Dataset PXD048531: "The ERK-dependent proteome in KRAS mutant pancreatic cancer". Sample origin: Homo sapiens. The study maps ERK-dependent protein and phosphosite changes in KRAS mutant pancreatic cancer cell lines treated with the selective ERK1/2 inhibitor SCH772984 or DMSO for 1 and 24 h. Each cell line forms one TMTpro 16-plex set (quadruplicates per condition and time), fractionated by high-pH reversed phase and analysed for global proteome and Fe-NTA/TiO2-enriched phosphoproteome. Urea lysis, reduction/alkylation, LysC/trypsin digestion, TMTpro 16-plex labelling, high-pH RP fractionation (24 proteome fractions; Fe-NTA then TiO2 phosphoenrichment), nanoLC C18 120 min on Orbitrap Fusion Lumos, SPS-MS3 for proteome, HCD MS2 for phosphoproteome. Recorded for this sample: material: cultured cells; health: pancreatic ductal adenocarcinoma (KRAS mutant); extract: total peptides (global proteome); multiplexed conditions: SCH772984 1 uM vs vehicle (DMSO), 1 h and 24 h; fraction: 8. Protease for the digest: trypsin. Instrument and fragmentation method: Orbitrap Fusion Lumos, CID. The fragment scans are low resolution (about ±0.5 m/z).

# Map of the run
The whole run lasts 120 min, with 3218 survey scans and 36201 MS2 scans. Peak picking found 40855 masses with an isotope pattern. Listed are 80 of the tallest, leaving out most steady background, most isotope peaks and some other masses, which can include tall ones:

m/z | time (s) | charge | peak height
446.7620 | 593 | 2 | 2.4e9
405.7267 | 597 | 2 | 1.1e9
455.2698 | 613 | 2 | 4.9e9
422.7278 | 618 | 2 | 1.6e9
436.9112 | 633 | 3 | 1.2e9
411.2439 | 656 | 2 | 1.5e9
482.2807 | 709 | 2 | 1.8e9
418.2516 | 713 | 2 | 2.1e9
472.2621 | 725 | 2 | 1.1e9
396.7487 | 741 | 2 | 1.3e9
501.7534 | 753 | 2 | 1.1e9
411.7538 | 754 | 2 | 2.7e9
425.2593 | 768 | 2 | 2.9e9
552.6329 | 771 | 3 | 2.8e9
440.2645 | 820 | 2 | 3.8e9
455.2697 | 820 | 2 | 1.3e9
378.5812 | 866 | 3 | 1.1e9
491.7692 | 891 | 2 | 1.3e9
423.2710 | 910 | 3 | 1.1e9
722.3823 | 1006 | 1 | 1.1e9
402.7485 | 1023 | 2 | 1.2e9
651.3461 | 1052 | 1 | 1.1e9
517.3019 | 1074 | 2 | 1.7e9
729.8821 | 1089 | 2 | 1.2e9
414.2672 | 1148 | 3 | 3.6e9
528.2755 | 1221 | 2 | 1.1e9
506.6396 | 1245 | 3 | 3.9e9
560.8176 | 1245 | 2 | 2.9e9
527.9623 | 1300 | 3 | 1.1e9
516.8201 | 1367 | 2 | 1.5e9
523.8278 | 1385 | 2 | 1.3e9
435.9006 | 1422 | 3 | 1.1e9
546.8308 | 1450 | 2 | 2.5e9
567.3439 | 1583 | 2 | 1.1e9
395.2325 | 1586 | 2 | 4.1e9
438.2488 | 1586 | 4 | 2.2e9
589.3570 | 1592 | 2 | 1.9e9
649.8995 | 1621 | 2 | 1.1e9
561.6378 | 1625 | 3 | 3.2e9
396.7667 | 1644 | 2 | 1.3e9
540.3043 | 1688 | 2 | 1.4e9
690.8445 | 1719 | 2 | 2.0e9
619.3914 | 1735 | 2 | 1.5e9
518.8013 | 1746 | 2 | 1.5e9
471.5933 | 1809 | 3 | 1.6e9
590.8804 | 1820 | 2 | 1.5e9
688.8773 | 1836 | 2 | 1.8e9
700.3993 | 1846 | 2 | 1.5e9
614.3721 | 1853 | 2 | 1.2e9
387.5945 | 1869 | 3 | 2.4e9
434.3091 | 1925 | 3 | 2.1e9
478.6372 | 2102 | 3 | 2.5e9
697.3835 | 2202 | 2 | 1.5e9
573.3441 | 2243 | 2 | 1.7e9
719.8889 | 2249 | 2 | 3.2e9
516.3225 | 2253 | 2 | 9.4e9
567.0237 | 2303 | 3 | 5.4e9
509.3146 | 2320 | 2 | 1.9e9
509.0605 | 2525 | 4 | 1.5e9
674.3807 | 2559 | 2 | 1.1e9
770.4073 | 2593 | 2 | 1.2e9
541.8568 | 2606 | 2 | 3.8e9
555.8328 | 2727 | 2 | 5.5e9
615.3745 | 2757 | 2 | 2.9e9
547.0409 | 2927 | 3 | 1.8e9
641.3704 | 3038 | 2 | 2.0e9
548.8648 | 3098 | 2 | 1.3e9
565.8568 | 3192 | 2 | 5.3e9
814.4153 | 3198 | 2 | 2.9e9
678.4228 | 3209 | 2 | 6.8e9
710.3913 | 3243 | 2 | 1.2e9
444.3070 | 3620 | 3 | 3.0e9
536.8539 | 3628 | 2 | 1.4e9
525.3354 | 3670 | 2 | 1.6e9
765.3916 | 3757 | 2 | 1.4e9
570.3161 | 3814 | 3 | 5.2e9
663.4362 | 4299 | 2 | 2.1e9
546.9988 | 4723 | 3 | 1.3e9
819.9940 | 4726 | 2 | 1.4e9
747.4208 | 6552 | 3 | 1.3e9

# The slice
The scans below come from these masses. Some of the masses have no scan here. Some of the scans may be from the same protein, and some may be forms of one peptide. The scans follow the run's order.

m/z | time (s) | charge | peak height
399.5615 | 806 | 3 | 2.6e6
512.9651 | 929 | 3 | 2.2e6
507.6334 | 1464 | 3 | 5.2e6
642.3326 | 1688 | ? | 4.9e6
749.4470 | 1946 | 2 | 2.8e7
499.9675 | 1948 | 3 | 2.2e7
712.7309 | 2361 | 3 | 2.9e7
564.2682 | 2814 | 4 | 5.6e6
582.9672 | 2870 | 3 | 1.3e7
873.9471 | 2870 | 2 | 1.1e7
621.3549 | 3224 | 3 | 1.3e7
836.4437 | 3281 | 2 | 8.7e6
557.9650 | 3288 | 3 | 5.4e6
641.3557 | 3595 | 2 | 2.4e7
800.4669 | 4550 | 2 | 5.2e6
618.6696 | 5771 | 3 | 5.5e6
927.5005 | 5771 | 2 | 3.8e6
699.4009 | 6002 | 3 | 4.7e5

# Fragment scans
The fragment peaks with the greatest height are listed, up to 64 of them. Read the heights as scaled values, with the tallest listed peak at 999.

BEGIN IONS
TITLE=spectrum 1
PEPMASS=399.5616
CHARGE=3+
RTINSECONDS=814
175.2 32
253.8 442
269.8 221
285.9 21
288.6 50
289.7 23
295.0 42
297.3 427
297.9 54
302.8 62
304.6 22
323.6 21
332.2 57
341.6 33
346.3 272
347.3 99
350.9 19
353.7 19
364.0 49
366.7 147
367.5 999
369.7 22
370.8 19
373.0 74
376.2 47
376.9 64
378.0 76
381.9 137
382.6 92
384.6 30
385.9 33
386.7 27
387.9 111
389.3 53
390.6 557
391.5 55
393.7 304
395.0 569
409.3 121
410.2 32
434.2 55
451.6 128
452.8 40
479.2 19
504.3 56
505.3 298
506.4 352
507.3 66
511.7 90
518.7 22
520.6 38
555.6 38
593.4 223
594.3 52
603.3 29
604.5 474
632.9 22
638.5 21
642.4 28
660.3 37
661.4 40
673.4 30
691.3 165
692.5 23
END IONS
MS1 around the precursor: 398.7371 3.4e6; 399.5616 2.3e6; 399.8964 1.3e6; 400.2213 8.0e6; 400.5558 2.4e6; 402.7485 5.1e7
Candidate: [TMTpro]-EAVSPPHR
Match confidence: almost certain
Other contenders: none found
Peak annotations: 175.2 y_1+; 253.8 y_4++; 297.3 y_5++; 346.3 b_4++; 382.6 y_7++; 393.7 precursor-H2O+++; 395.0 b_5++; 409.3 y_3+; 410.2 y_3+ isotope; 505.3 b_2+; 506.4 y_4+; 507.3 y_4+ isotope; 511.7 b_7++; 593.4 y_5+; 594.3 y_5+ isotope; 604.5 b_3+; 691.3 b_4+

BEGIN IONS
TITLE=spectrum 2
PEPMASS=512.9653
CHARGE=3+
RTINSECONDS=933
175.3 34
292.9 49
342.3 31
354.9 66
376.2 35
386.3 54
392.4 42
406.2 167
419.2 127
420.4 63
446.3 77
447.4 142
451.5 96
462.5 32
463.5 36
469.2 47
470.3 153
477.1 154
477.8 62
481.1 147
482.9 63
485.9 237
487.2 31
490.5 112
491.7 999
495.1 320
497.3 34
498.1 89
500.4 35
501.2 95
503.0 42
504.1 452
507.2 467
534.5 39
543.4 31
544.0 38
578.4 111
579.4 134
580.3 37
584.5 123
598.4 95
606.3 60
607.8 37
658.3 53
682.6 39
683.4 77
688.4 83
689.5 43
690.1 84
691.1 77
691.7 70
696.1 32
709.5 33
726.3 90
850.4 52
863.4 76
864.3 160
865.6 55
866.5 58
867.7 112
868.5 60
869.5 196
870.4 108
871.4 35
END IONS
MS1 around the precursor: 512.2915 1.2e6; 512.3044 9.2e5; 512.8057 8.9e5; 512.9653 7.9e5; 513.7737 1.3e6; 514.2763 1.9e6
Candidate: [TMTpro]-AAHVQQM[Oxidation]K[TMTpro]
Match confidence: almost certain
Other contenders: none found
Peak annotations: 342.3 b_4++; 376.2 b_1+; 406.2 b_5++; 447.4 b_2+; 451.5 y_1+; 470.3 b_6++; 507.2 precursor-H2O+++; 544.0 b_7++; 584.5 b_3+; 598.4 y_2+; 683.4 b_4+; 726.3 y_3+

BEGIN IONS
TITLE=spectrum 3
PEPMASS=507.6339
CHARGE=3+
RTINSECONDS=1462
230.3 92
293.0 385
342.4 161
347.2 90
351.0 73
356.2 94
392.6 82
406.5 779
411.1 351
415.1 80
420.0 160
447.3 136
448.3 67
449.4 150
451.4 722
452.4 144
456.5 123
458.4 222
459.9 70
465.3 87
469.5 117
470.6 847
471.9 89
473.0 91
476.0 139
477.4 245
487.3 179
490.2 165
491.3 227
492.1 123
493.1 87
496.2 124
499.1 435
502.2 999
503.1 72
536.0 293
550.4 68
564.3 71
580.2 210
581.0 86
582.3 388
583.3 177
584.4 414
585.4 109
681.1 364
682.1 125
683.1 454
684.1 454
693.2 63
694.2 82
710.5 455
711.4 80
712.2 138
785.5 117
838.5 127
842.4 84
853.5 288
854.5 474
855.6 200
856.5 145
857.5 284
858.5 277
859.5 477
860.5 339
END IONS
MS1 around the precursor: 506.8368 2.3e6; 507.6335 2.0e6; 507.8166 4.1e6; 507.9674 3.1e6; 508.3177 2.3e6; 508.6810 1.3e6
Relative to scan 2, this peptide measures about 15.99 Da lighter. Shared peaks include scan 2's b_2+, b_3+, b_4++, b_5++, b_6++ and y_1+. Moved by the same mass, divided by the ion's charge: scan 2's b_7++ to 536.0, y_2+ to 582.3, y_3+ to 710.5.
Candidate: [TMTpro]-AAHVQQMK[TMTpro]
Match confidence: almost certain
Other contenders: none found
Peak annotations: 293.0 b_3++; 342.4 b_4++; 406.5 b_5++; 420.0 y_4++; 447.3 b_2+; 451.4 y_1+; 452.4 y_1+ isotope; 469.5 y_5++; 470.6 b_6++; 536.0 b_7++; 582.3 y_2+; 583.3 y_2+ isotope; 584.4 b_3+; 585.4 b_3+ isotope; 710.5 y_3+; 711.4 y_3+ isotope; 838.5 y_4+

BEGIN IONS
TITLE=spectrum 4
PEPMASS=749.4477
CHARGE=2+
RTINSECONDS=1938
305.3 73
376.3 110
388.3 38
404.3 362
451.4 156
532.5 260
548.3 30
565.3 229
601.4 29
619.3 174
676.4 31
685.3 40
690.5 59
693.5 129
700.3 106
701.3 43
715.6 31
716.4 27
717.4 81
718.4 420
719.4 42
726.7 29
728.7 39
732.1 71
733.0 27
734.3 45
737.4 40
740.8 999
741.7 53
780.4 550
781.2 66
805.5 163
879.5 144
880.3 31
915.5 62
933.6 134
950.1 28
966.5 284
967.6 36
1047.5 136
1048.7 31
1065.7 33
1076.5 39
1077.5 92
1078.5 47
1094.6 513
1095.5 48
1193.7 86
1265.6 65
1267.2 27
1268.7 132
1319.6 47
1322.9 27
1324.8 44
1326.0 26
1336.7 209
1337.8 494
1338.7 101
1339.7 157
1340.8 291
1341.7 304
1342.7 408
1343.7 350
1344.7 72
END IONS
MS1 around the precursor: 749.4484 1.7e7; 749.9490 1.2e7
Candidate: [TMTpro]-VQSVSQNK[TMTpro]
Match confidence: almost certain
Other contenders: none found
Peak annotations: 376.3 a_1+; 404.3 b_1+; 451.4 y_1+; 565.3 y_2+; 601.4 b_3-H2O+; 619.3 b_3+; 676.4 y_3-NH3+; 690.5 a_4+; 693.5 y_3+; 700.3 b_4-H2O+; 701.3 b_4-H2O+ isotope; 718.4 b_4+; 719.4 b_4+ isotope; 740.8 precursor-H2O++; 780.4 y_4+; 781.2 y_4+ isotope; 805.5 b_5+; 879.5 y_5+; 880.3 y_5+ isotope; 915.5 b_6-H2O+; 933.6 b_6+; 966.5 y_6+; 967.6 y_6+ isotope; 1047.5 b_7+; 1048.7 b_7+ isotope; 1076.5 y_7-H2O+; 1077.5 y_7-NH3+; 1078.5 y_7-NH3+ isotope; 1094.6 y_7+; 1095.5 y_7+ isotope

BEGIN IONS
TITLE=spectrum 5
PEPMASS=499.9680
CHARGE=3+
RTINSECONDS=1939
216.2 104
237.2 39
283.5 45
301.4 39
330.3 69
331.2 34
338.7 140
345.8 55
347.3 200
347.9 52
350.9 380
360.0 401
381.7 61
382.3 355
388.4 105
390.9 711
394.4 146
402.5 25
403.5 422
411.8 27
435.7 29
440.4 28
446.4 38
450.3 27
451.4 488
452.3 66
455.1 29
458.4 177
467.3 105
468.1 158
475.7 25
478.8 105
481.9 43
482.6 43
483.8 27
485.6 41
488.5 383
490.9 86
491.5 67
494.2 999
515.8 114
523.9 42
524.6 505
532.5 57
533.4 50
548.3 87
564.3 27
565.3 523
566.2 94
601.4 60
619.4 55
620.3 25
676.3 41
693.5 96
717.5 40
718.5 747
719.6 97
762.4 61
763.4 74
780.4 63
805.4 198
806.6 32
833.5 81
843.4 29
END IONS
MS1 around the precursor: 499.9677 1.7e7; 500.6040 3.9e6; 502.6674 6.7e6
The same neutral mass as scan 4, at another charge and at about the same time. The peaks in common include that scan's b_3+, b_4+, b_5+, y_1+, y_2+, y_3+ and y_4+.
Candidate: [TMTpro]-VQSVSQNK[TMTpro]
Match confidence: almost certain
Other contenders: none found
Peak annotations: 347.3 y_3++; 350.9 b_4-H2O++; 360.0 b_4++; 390.9 y_4++; 394.4 b_5-H2O++; 403.5 b_5++; 440.4 y_5++; 451.4 y_1+; 452.3 y_1+ isotope; 458.4 b_6-H2O++; 467.3 b_6++; 494.2 precursor-H2O+++; 524.6 b_7++; 532.5 b_2+; 548.3 y_7++ or y_2-NH3+; 565.3 y_2+; 566.2 y_2+ isotope; 601.4 b_3-H2O+; 619.4 b_3+; 620.3 b_3+ isotope; 693.5 y_3+; 718.5 b_4+; 719.6 b_4+ isotope; 780.4 y_4+; 805.4 b_5+; 806.6 b_5+ isotope

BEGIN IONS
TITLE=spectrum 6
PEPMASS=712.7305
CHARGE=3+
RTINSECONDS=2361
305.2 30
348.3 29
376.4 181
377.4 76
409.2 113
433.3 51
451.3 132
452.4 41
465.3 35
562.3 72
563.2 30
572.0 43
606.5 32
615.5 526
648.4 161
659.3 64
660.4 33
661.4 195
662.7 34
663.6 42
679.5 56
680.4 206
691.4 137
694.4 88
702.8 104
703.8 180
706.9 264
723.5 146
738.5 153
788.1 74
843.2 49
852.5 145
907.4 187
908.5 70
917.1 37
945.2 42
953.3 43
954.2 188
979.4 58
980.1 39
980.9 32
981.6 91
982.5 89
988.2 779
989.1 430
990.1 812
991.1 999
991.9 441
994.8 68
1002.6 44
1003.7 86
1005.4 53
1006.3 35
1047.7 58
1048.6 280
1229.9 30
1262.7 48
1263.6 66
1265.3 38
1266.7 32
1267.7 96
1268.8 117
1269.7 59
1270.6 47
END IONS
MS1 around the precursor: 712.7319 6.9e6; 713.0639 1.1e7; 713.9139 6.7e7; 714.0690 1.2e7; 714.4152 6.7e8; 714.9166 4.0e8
Candidate: [TMTpro]-QEESESPVERPLK[TMTpro]
Match confidence: almost certain
Other contenders: none found
Peak annotations: 409.2 y_4++; 451.3 y_1+; 452.4 y_1+ isotope; 562.3 b_2+; 563.2 b_2+ isotope; 572.0 y_7++; 615.5 y_8++; 661.4 y_3+; 691.4 b_3+; 706.9 precursor-H2O+++; 723.5 y_10++; 738.5 b_10++; 788.1 y_11++; 852.5 y_12++; 907.4 b_5+; 908.5 b_5+ isotope; 1229.9 y_8+

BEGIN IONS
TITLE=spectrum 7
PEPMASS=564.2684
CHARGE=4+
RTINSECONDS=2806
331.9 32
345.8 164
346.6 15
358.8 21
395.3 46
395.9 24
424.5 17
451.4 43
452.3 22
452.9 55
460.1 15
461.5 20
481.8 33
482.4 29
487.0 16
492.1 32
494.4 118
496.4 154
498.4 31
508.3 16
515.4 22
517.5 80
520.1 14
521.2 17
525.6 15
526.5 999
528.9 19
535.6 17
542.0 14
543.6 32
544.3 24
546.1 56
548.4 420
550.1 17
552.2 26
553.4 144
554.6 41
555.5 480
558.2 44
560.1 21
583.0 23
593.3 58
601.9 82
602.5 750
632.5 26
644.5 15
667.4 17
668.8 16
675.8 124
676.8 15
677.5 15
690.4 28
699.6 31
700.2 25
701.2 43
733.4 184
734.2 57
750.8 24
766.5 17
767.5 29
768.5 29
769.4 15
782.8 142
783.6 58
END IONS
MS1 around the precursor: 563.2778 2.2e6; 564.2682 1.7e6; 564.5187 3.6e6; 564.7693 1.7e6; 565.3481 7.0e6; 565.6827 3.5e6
Candidate: [TMTpro]-TFHVDSPDEREEWM[Oxidation]R
Match confidence: almost certain
Other contenders: none found
Peak annotations: 345.8 b_3++; 496.4 b_6++; 517.5 y_7-H2O++; 526.5 y_7++; 553.4 b_2+; 602.5 b_8++; 675.8 y_10++; 690.4 b_3+; 733.4 y_11++; 782.8 y_12++

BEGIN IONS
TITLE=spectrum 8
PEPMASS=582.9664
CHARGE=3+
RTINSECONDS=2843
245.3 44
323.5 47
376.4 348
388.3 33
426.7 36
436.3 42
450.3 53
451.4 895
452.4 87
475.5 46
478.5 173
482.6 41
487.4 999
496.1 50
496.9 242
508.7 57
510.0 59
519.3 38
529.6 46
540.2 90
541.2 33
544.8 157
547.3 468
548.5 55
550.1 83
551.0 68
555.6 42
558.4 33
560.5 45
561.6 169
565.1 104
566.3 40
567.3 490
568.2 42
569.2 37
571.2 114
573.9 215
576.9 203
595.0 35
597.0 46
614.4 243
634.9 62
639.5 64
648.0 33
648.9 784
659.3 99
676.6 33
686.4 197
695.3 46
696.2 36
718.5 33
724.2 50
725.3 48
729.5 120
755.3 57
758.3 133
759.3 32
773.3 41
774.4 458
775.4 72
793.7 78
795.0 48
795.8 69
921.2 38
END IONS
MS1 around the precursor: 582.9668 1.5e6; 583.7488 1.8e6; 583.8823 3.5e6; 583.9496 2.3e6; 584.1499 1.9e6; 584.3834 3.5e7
Candidate: [TMTpro]-APGEDPM[Oxidation]DYK[TMTpro]
Match confidence: almost certain
Other contenders: none found
Peak annotations: 376.4 b_1+; 451.4 y_1+; 452.4 y_1+ isotope; 478.5 y_5-H2O++; 487.4 y_5++; 544.8 y_6++; 567.3 b_8++; 614.4 y_2+; 648.9 b_9++; 659.3 b_4+; 686.4 y_9++; 729.5 y_3+; 774.4 b_5+; 775.4 b_5+ isotope

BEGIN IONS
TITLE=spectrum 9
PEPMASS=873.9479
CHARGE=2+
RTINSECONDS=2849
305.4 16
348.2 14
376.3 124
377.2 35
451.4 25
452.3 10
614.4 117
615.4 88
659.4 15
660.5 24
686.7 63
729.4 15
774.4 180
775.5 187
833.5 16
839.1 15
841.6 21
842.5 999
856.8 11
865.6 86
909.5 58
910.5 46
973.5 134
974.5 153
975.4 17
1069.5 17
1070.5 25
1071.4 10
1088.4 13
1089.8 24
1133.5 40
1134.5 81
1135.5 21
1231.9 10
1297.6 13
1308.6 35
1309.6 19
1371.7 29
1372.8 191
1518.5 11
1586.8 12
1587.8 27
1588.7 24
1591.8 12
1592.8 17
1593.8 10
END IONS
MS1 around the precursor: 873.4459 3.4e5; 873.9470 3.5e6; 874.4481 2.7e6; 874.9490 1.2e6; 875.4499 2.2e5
The same neutral mass as scan 8, in a different charge state and at about the same time. Shared peaks include that scan's b_1+, b_4+, b_5+, y_1+ and y_2+.
Candidate: [TMTpro]-APGEDPM[Oxidation]DYK[TMTpro]
Match confidence: almost certain
Other contenders: none found
Peak annotations: 348.2 a_1+; 376.3 b_1+; 377.2 b_1+ isotope; 451.4 y_1+; 452.3 y_1+ isotope; 614.4 y_2+; 659.4 b_4+; 774.4 b_5+; 973.5 y_5+; 1070.5 y_6-H2O+; 1133.5 b_8+; 1371.7 y_9+

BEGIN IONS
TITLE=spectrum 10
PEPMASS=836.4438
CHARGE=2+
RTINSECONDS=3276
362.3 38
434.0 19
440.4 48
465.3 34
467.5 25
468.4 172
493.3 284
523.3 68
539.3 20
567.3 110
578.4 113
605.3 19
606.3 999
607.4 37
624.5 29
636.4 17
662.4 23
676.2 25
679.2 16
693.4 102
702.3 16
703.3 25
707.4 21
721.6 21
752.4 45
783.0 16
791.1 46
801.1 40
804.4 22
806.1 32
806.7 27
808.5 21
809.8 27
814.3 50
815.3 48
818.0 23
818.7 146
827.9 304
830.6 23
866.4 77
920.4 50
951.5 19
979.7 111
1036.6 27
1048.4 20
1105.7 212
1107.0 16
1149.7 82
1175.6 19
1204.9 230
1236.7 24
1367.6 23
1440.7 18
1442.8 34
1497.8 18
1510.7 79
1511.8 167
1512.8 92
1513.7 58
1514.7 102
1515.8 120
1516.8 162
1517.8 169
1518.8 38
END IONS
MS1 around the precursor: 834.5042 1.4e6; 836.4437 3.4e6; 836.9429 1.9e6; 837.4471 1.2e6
Candidate: [TMTpro]-YVGQNIGLSTC[Carbamidomethyl]R
Match confidence: almost certain
Other contenders: none found
Peak annotations: 440.4 a_1+; 468.4 b_1+; 523.3 y_4+; 539.3 a_2+; 567.3 b_2+; 606.3 b_3-H2O+; 607.4 b_3-H2O+ isotope; 624.5 b_3+; 636.4 y_5+; 676.2 y_6-NH3+; 693.4 y_6+; 752.4 b_4+; 827.9 precursor-H2O++; 866.4 b_5+; 920.4 y_8+; 979.7 b_6+; 1036.6 b_7+; 1105.7 y_10+; 1149.7 b_8+; 1204.9 y_11+; 1236.7 b_9+; 1497.8 b_11+

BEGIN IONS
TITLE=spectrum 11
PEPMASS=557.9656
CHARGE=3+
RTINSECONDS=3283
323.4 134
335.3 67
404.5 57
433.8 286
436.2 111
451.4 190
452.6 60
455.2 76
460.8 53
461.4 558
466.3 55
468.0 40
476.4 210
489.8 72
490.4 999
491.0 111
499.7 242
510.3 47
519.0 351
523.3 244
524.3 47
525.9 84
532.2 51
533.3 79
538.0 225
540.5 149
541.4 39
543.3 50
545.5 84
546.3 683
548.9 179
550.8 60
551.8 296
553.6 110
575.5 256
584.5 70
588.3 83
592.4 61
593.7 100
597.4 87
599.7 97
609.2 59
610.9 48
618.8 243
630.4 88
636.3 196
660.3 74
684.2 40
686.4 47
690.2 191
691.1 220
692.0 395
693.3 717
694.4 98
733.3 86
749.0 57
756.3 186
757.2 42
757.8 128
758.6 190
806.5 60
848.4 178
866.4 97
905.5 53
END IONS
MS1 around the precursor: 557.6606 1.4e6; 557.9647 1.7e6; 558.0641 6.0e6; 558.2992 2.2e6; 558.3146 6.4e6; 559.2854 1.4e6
Same neutral mass as scan 10, in a different charge state and at about the same time. Recurring here: that scan's b_5+, y_4+, y_5+ and y_6+.
Candidate: [TMTpro]-YVGQNIGLSTC[Carbamidomethyl]R
Match confidence: almost certain
Other contenders: none found
Peak annotations: 335.3 y_2+; 436.2 y_3+; 460.8 y_8++; 490.4 b_6++; 519.0 b_7++; 523.3 y_4+; 524.3 y_4+ isotope; 553.6 y_10++; 575.5 b_8++; 618.8 b_9++; 636.3 y_5+; 693.3 y_6+; 694.4 y_6+ isotope; 806.5 y_7+; 848.4 b_5-H2O+; 866.4 b_5+

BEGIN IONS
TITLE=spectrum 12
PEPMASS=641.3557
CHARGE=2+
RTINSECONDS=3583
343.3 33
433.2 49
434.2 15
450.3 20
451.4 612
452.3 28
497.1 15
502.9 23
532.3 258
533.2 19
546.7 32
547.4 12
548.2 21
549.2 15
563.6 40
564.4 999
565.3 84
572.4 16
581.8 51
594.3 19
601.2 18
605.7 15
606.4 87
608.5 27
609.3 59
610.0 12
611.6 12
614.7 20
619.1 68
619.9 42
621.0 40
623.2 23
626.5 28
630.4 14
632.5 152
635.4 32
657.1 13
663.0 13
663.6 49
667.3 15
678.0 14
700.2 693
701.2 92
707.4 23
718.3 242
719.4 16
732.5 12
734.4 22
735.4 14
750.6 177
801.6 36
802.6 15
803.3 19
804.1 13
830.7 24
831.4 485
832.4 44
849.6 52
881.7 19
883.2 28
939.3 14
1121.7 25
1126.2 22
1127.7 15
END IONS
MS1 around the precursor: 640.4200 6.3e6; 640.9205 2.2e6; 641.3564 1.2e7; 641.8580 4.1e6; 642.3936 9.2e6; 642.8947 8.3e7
Candidate: [Acetyl]-M[Oxidation]NEVSVIK[TMTpro]
Match confidence: almost certain
Other contenders: none found
Peak annotations: 433.2 b_3+; 434.2 b_3+ isotope; 451.4 y_1+; 452.3 y_1+ isotope; 532.3 b_4+; 533.2 b_4+ isotope; 564.4 y_2+; 565.3 y_2+ isotope; 619.1 b_5+; 632.5 precursor-H2O++; 663.6 y_3+; 700.2 b_6-H2O+; 701.2 b_6-H2O+ isotope; 718.3 b_6+; 719.4 b_6+ isotope; 750.6 y_4+; 831.4 b_7+; 832.4 b_7+ isotope; 849.6 y_5+

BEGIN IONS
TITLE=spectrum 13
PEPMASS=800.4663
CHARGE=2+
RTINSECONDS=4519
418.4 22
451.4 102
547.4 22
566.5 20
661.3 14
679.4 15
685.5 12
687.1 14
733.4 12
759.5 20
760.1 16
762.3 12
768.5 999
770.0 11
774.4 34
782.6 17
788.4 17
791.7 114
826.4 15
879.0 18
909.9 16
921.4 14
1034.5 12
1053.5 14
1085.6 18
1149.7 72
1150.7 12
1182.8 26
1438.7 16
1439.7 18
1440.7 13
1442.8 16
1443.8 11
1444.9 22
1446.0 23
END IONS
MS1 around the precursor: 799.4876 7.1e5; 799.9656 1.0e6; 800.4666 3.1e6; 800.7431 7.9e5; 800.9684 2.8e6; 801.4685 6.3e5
Candidate: [TMTpro]-LENLM[Oxidation]LDK[TMTpro]
Match confidence: almost certain
Other contenders: none found
Peak annotations: 418.4 b_1+; 451.4 y_1+; 547.4 b_2+; 566.5 y_2+; 774.4 b_4+; 791.7 precursor-H2O++; 1149.7 b_7+; 1150.7 b_7+ isotope; 1182.8 y_7+

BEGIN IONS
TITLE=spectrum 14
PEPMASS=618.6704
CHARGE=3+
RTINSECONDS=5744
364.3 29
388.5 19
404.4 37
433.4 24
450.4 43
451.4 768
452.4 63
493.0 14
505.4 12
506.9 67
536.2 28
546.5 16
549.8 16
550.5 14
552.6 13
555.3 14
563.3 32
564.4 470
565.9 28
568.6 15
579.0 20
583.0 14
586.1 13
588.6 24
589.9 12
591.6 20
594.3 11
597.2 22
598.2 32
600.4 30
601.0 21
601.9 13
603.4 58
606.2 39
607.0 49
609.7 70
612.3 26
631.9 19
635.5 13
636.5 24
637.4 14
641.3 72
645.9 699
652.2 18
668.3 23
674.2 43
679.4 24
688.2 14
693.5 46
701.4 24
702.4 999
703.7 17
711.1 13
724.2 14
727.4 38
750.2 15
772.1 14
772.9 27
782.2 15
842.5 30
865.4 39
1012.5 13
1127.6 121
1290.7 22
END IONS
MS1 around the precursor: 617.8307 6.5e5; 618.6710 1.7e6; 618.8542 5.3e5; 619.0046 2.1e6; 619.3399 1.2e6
Candidate: [TMTpro]-VTMNDFDYLK[TMTpro]
Match confidence: almost certain
Other contenders: none found
Peak annotations: 364.3 y_3++; 404.4 b_1+; 451.4 y_1+; 452.4 y_1+ isotope; 506.9 b_6++; 564.4 y_2+; 636.5 b_3+; 645.9 b_8++; 693.5 b_9-H2O++; 702.4 b_9++; 727.4 y_3+; 842.5 y_4+; 865.4 b_5+; 1127.6 b_7+; 1290.7 b_8+

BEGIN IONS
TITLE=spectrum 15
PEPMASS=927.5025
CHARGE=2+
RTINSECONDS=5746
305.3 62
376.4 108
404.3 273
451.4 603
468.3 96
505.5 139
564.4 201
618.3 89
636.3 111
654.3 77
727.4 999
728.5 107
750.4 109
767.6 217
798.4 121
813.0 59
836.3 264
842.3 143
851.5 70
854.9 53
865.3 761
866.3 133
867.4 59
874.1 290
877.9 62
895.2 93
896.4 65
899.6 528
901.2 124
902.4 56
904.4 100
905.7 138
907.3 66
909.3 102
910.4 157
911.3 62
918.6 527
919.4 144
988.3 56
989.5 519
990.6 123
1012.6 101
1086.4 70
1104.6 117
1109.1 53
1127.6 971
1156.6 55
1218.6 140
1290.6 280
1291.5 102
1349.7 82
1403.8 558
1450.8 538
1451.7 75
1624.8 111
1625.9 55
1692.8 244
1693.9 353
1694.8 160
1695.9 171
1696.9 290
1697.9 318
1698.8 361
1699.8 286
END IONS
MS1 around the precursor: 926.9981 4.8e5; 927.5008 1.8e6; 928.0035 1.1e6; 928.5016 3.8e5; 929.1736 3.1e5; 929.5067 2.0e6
The same neutral mass as scan 14, at another charge and at about the same time. Recurring here: scan 14's b_1+, b_3+, b_5+, b_7+, b_8+, y_1+, y_2+ and y_3+.
Candidate: [TMTpro]-VTMNDFDYLK[TMTpro]
Match confidence: almost certain
Other contenders: none found
Peak annotations: 376.4 a_1+; 404.3 b_1+; 451.4 y_1+; 505.5 b_2+; 564.4 y_2+; 618.3 b_3-H2O+; 636.3 b_3+; 727.4 y_3+; 728.5 y_3+ isotope; 750.4 b_4+; 865.3 b_5+; 866.3 b_5+ isotope; 918.6 precursor-H2O++; 989.5 y_5+; 990.6 y_5+ isotope; 1012.6 b_6+; 1104.6 y_6+; 1127.6 b_7+; 1218.6 y_7+; 1290.6 b_8+; 1291.5 b_8+ isotope; 1349.7 y_8+; 1403.8 b_9+; 1450.8 y_9+; 1451.7 y_9+ isotope

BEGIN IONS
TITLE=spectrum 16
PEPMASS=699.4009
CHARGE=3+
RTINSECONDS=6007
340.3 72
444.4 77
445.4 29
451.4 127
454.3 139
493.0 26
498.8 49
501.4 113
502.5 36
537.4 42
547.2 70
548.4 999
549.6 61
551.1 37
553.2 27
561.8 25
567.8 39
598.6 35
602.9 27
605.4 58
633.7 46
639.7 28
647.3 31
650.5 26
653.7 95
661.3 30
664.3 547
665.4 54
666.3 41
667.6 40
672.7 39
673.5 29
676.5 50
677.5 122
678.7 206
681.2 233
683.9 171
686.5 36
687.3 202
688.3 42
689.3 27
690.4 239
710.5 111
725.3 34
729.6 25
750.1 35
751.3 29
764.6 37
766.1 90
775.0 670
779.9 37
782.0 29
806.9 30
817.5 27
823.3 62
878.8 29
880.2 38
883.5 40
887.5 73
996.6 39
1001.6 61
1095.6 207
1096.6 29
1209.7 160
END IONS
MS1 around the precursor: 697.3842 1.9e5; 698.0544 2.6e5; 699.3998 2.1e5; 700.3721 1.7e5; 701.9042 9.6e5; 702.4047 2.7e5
Candidate: [TMTpro]-STAGN[Deamidated]FLVNPLEPK[TMTpro]
Match confidence: highly likely
Other contenders: none found
Peak annotations: 451.4 y_1+; 498.8 b_7++; 501.4 y_6++; 548.4 y_2+; 549.6 y_2+ isotope; 551.1 y_7++; 605.4 b_9++; 653.7 b_10++; 677.5 y_3+; 681.2 y_9++; 710.5 b_11++; 766.1 b_12-H2O++; 775.0 b_12++; 883.5 b_6+; 887.5 y_5+; 996.6 b_7+; 1001.6 y_6+; 1095.6 b_8+; 1096.6 b_8+ isotope; 1209.7 b_9+

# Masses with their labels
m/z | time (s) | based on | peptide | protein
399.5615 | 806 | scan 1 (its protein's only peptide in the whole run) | [TMTpro]-EAVSPPHR | CDS1 (rests on one peptide)
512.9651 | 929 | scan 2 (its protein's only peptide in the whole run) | [TMTpro]-AAHVQQM[Oxidation]K[TMTpro] | UNC13B (rests on one peptide)
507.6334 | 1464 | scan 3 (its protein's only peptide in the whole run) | [TMTpro]-AAHVQQMK[TMTpro] | UNC13B (rests on one peptide)
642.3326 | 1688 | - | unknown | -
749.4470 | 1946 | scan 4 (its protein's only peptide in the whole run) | [TMTpro]-VQSVSQNK[TMTpro] | NOL7 (rests on one peptide)
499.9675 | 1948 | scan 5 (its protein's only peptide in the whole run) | [TMTpro]-VQSVSQNK[TMTpro] | NOL7 (rests on one peptide)
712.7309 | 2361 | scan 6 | [TMTpro]-QEESESPVERPLK[TMTpro] | SRPK1
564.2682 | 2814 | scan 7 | [TMTpro]-TFHVDSPDEREEWM[Oxidation]R | AKT2
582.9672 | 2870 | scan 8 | [TMTpro]-APGEDPM[Oxidation]DYK[TMTpro] | AKT2
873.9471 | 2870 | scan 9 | [TMTpro]-APGEDPM[Oxidation]DYK[TMTpro] | AKT2
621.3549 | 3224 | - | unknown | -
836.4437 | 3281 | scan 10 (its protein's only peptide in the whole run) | [TMTpro]-YVGQNIGLSTC[Carbamidomethyl]R | NMRAL1 (rests on one peptide)
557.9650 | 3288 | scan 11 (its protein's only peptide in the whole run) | [TMTpro]-YVGQNIGLSTC[Carbamidomethyl]R | NMRAL1 (rests on one peptide)
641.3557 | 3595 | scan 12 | [Acetyl]-M[Oxidation]NEVSVIK[TMTpro] | AKT2
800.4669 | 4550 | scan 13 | [TMTpro]-LENLM[Oxidation]LDK[TMTpro] | AKT2 (or a close relative)
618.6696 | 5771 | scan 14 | [TMTpro]-VTMNDFDYLK[TMTpro] | AKT2
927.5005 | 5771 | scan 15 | [TMTpro]-VTMNDFDYLK[TMTpro] | AKT2
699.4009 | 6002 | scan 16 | [TMTpro]-STAGN[Deamidated]FLVNPLEPK[TMTpro] | SRPK1

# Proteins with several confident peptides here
- Scans 6 and 16: 2 peptides of SRSF protein kinase 1 (SRPK1, Q96SB4). These scans cover residues 306-318 and 473-486 of its 655 residues.
- Scans 7, 8, 9, 12, 13, 14 and 15: 5 peptides of RAC-beta serine/threonine-protein kinase (AKT2, P31751). These scans cover residues 1-8, 87-101, 114-123, 147-156 and 278-285 of its 481 residues. 1 of the peptides could also come from a close relative.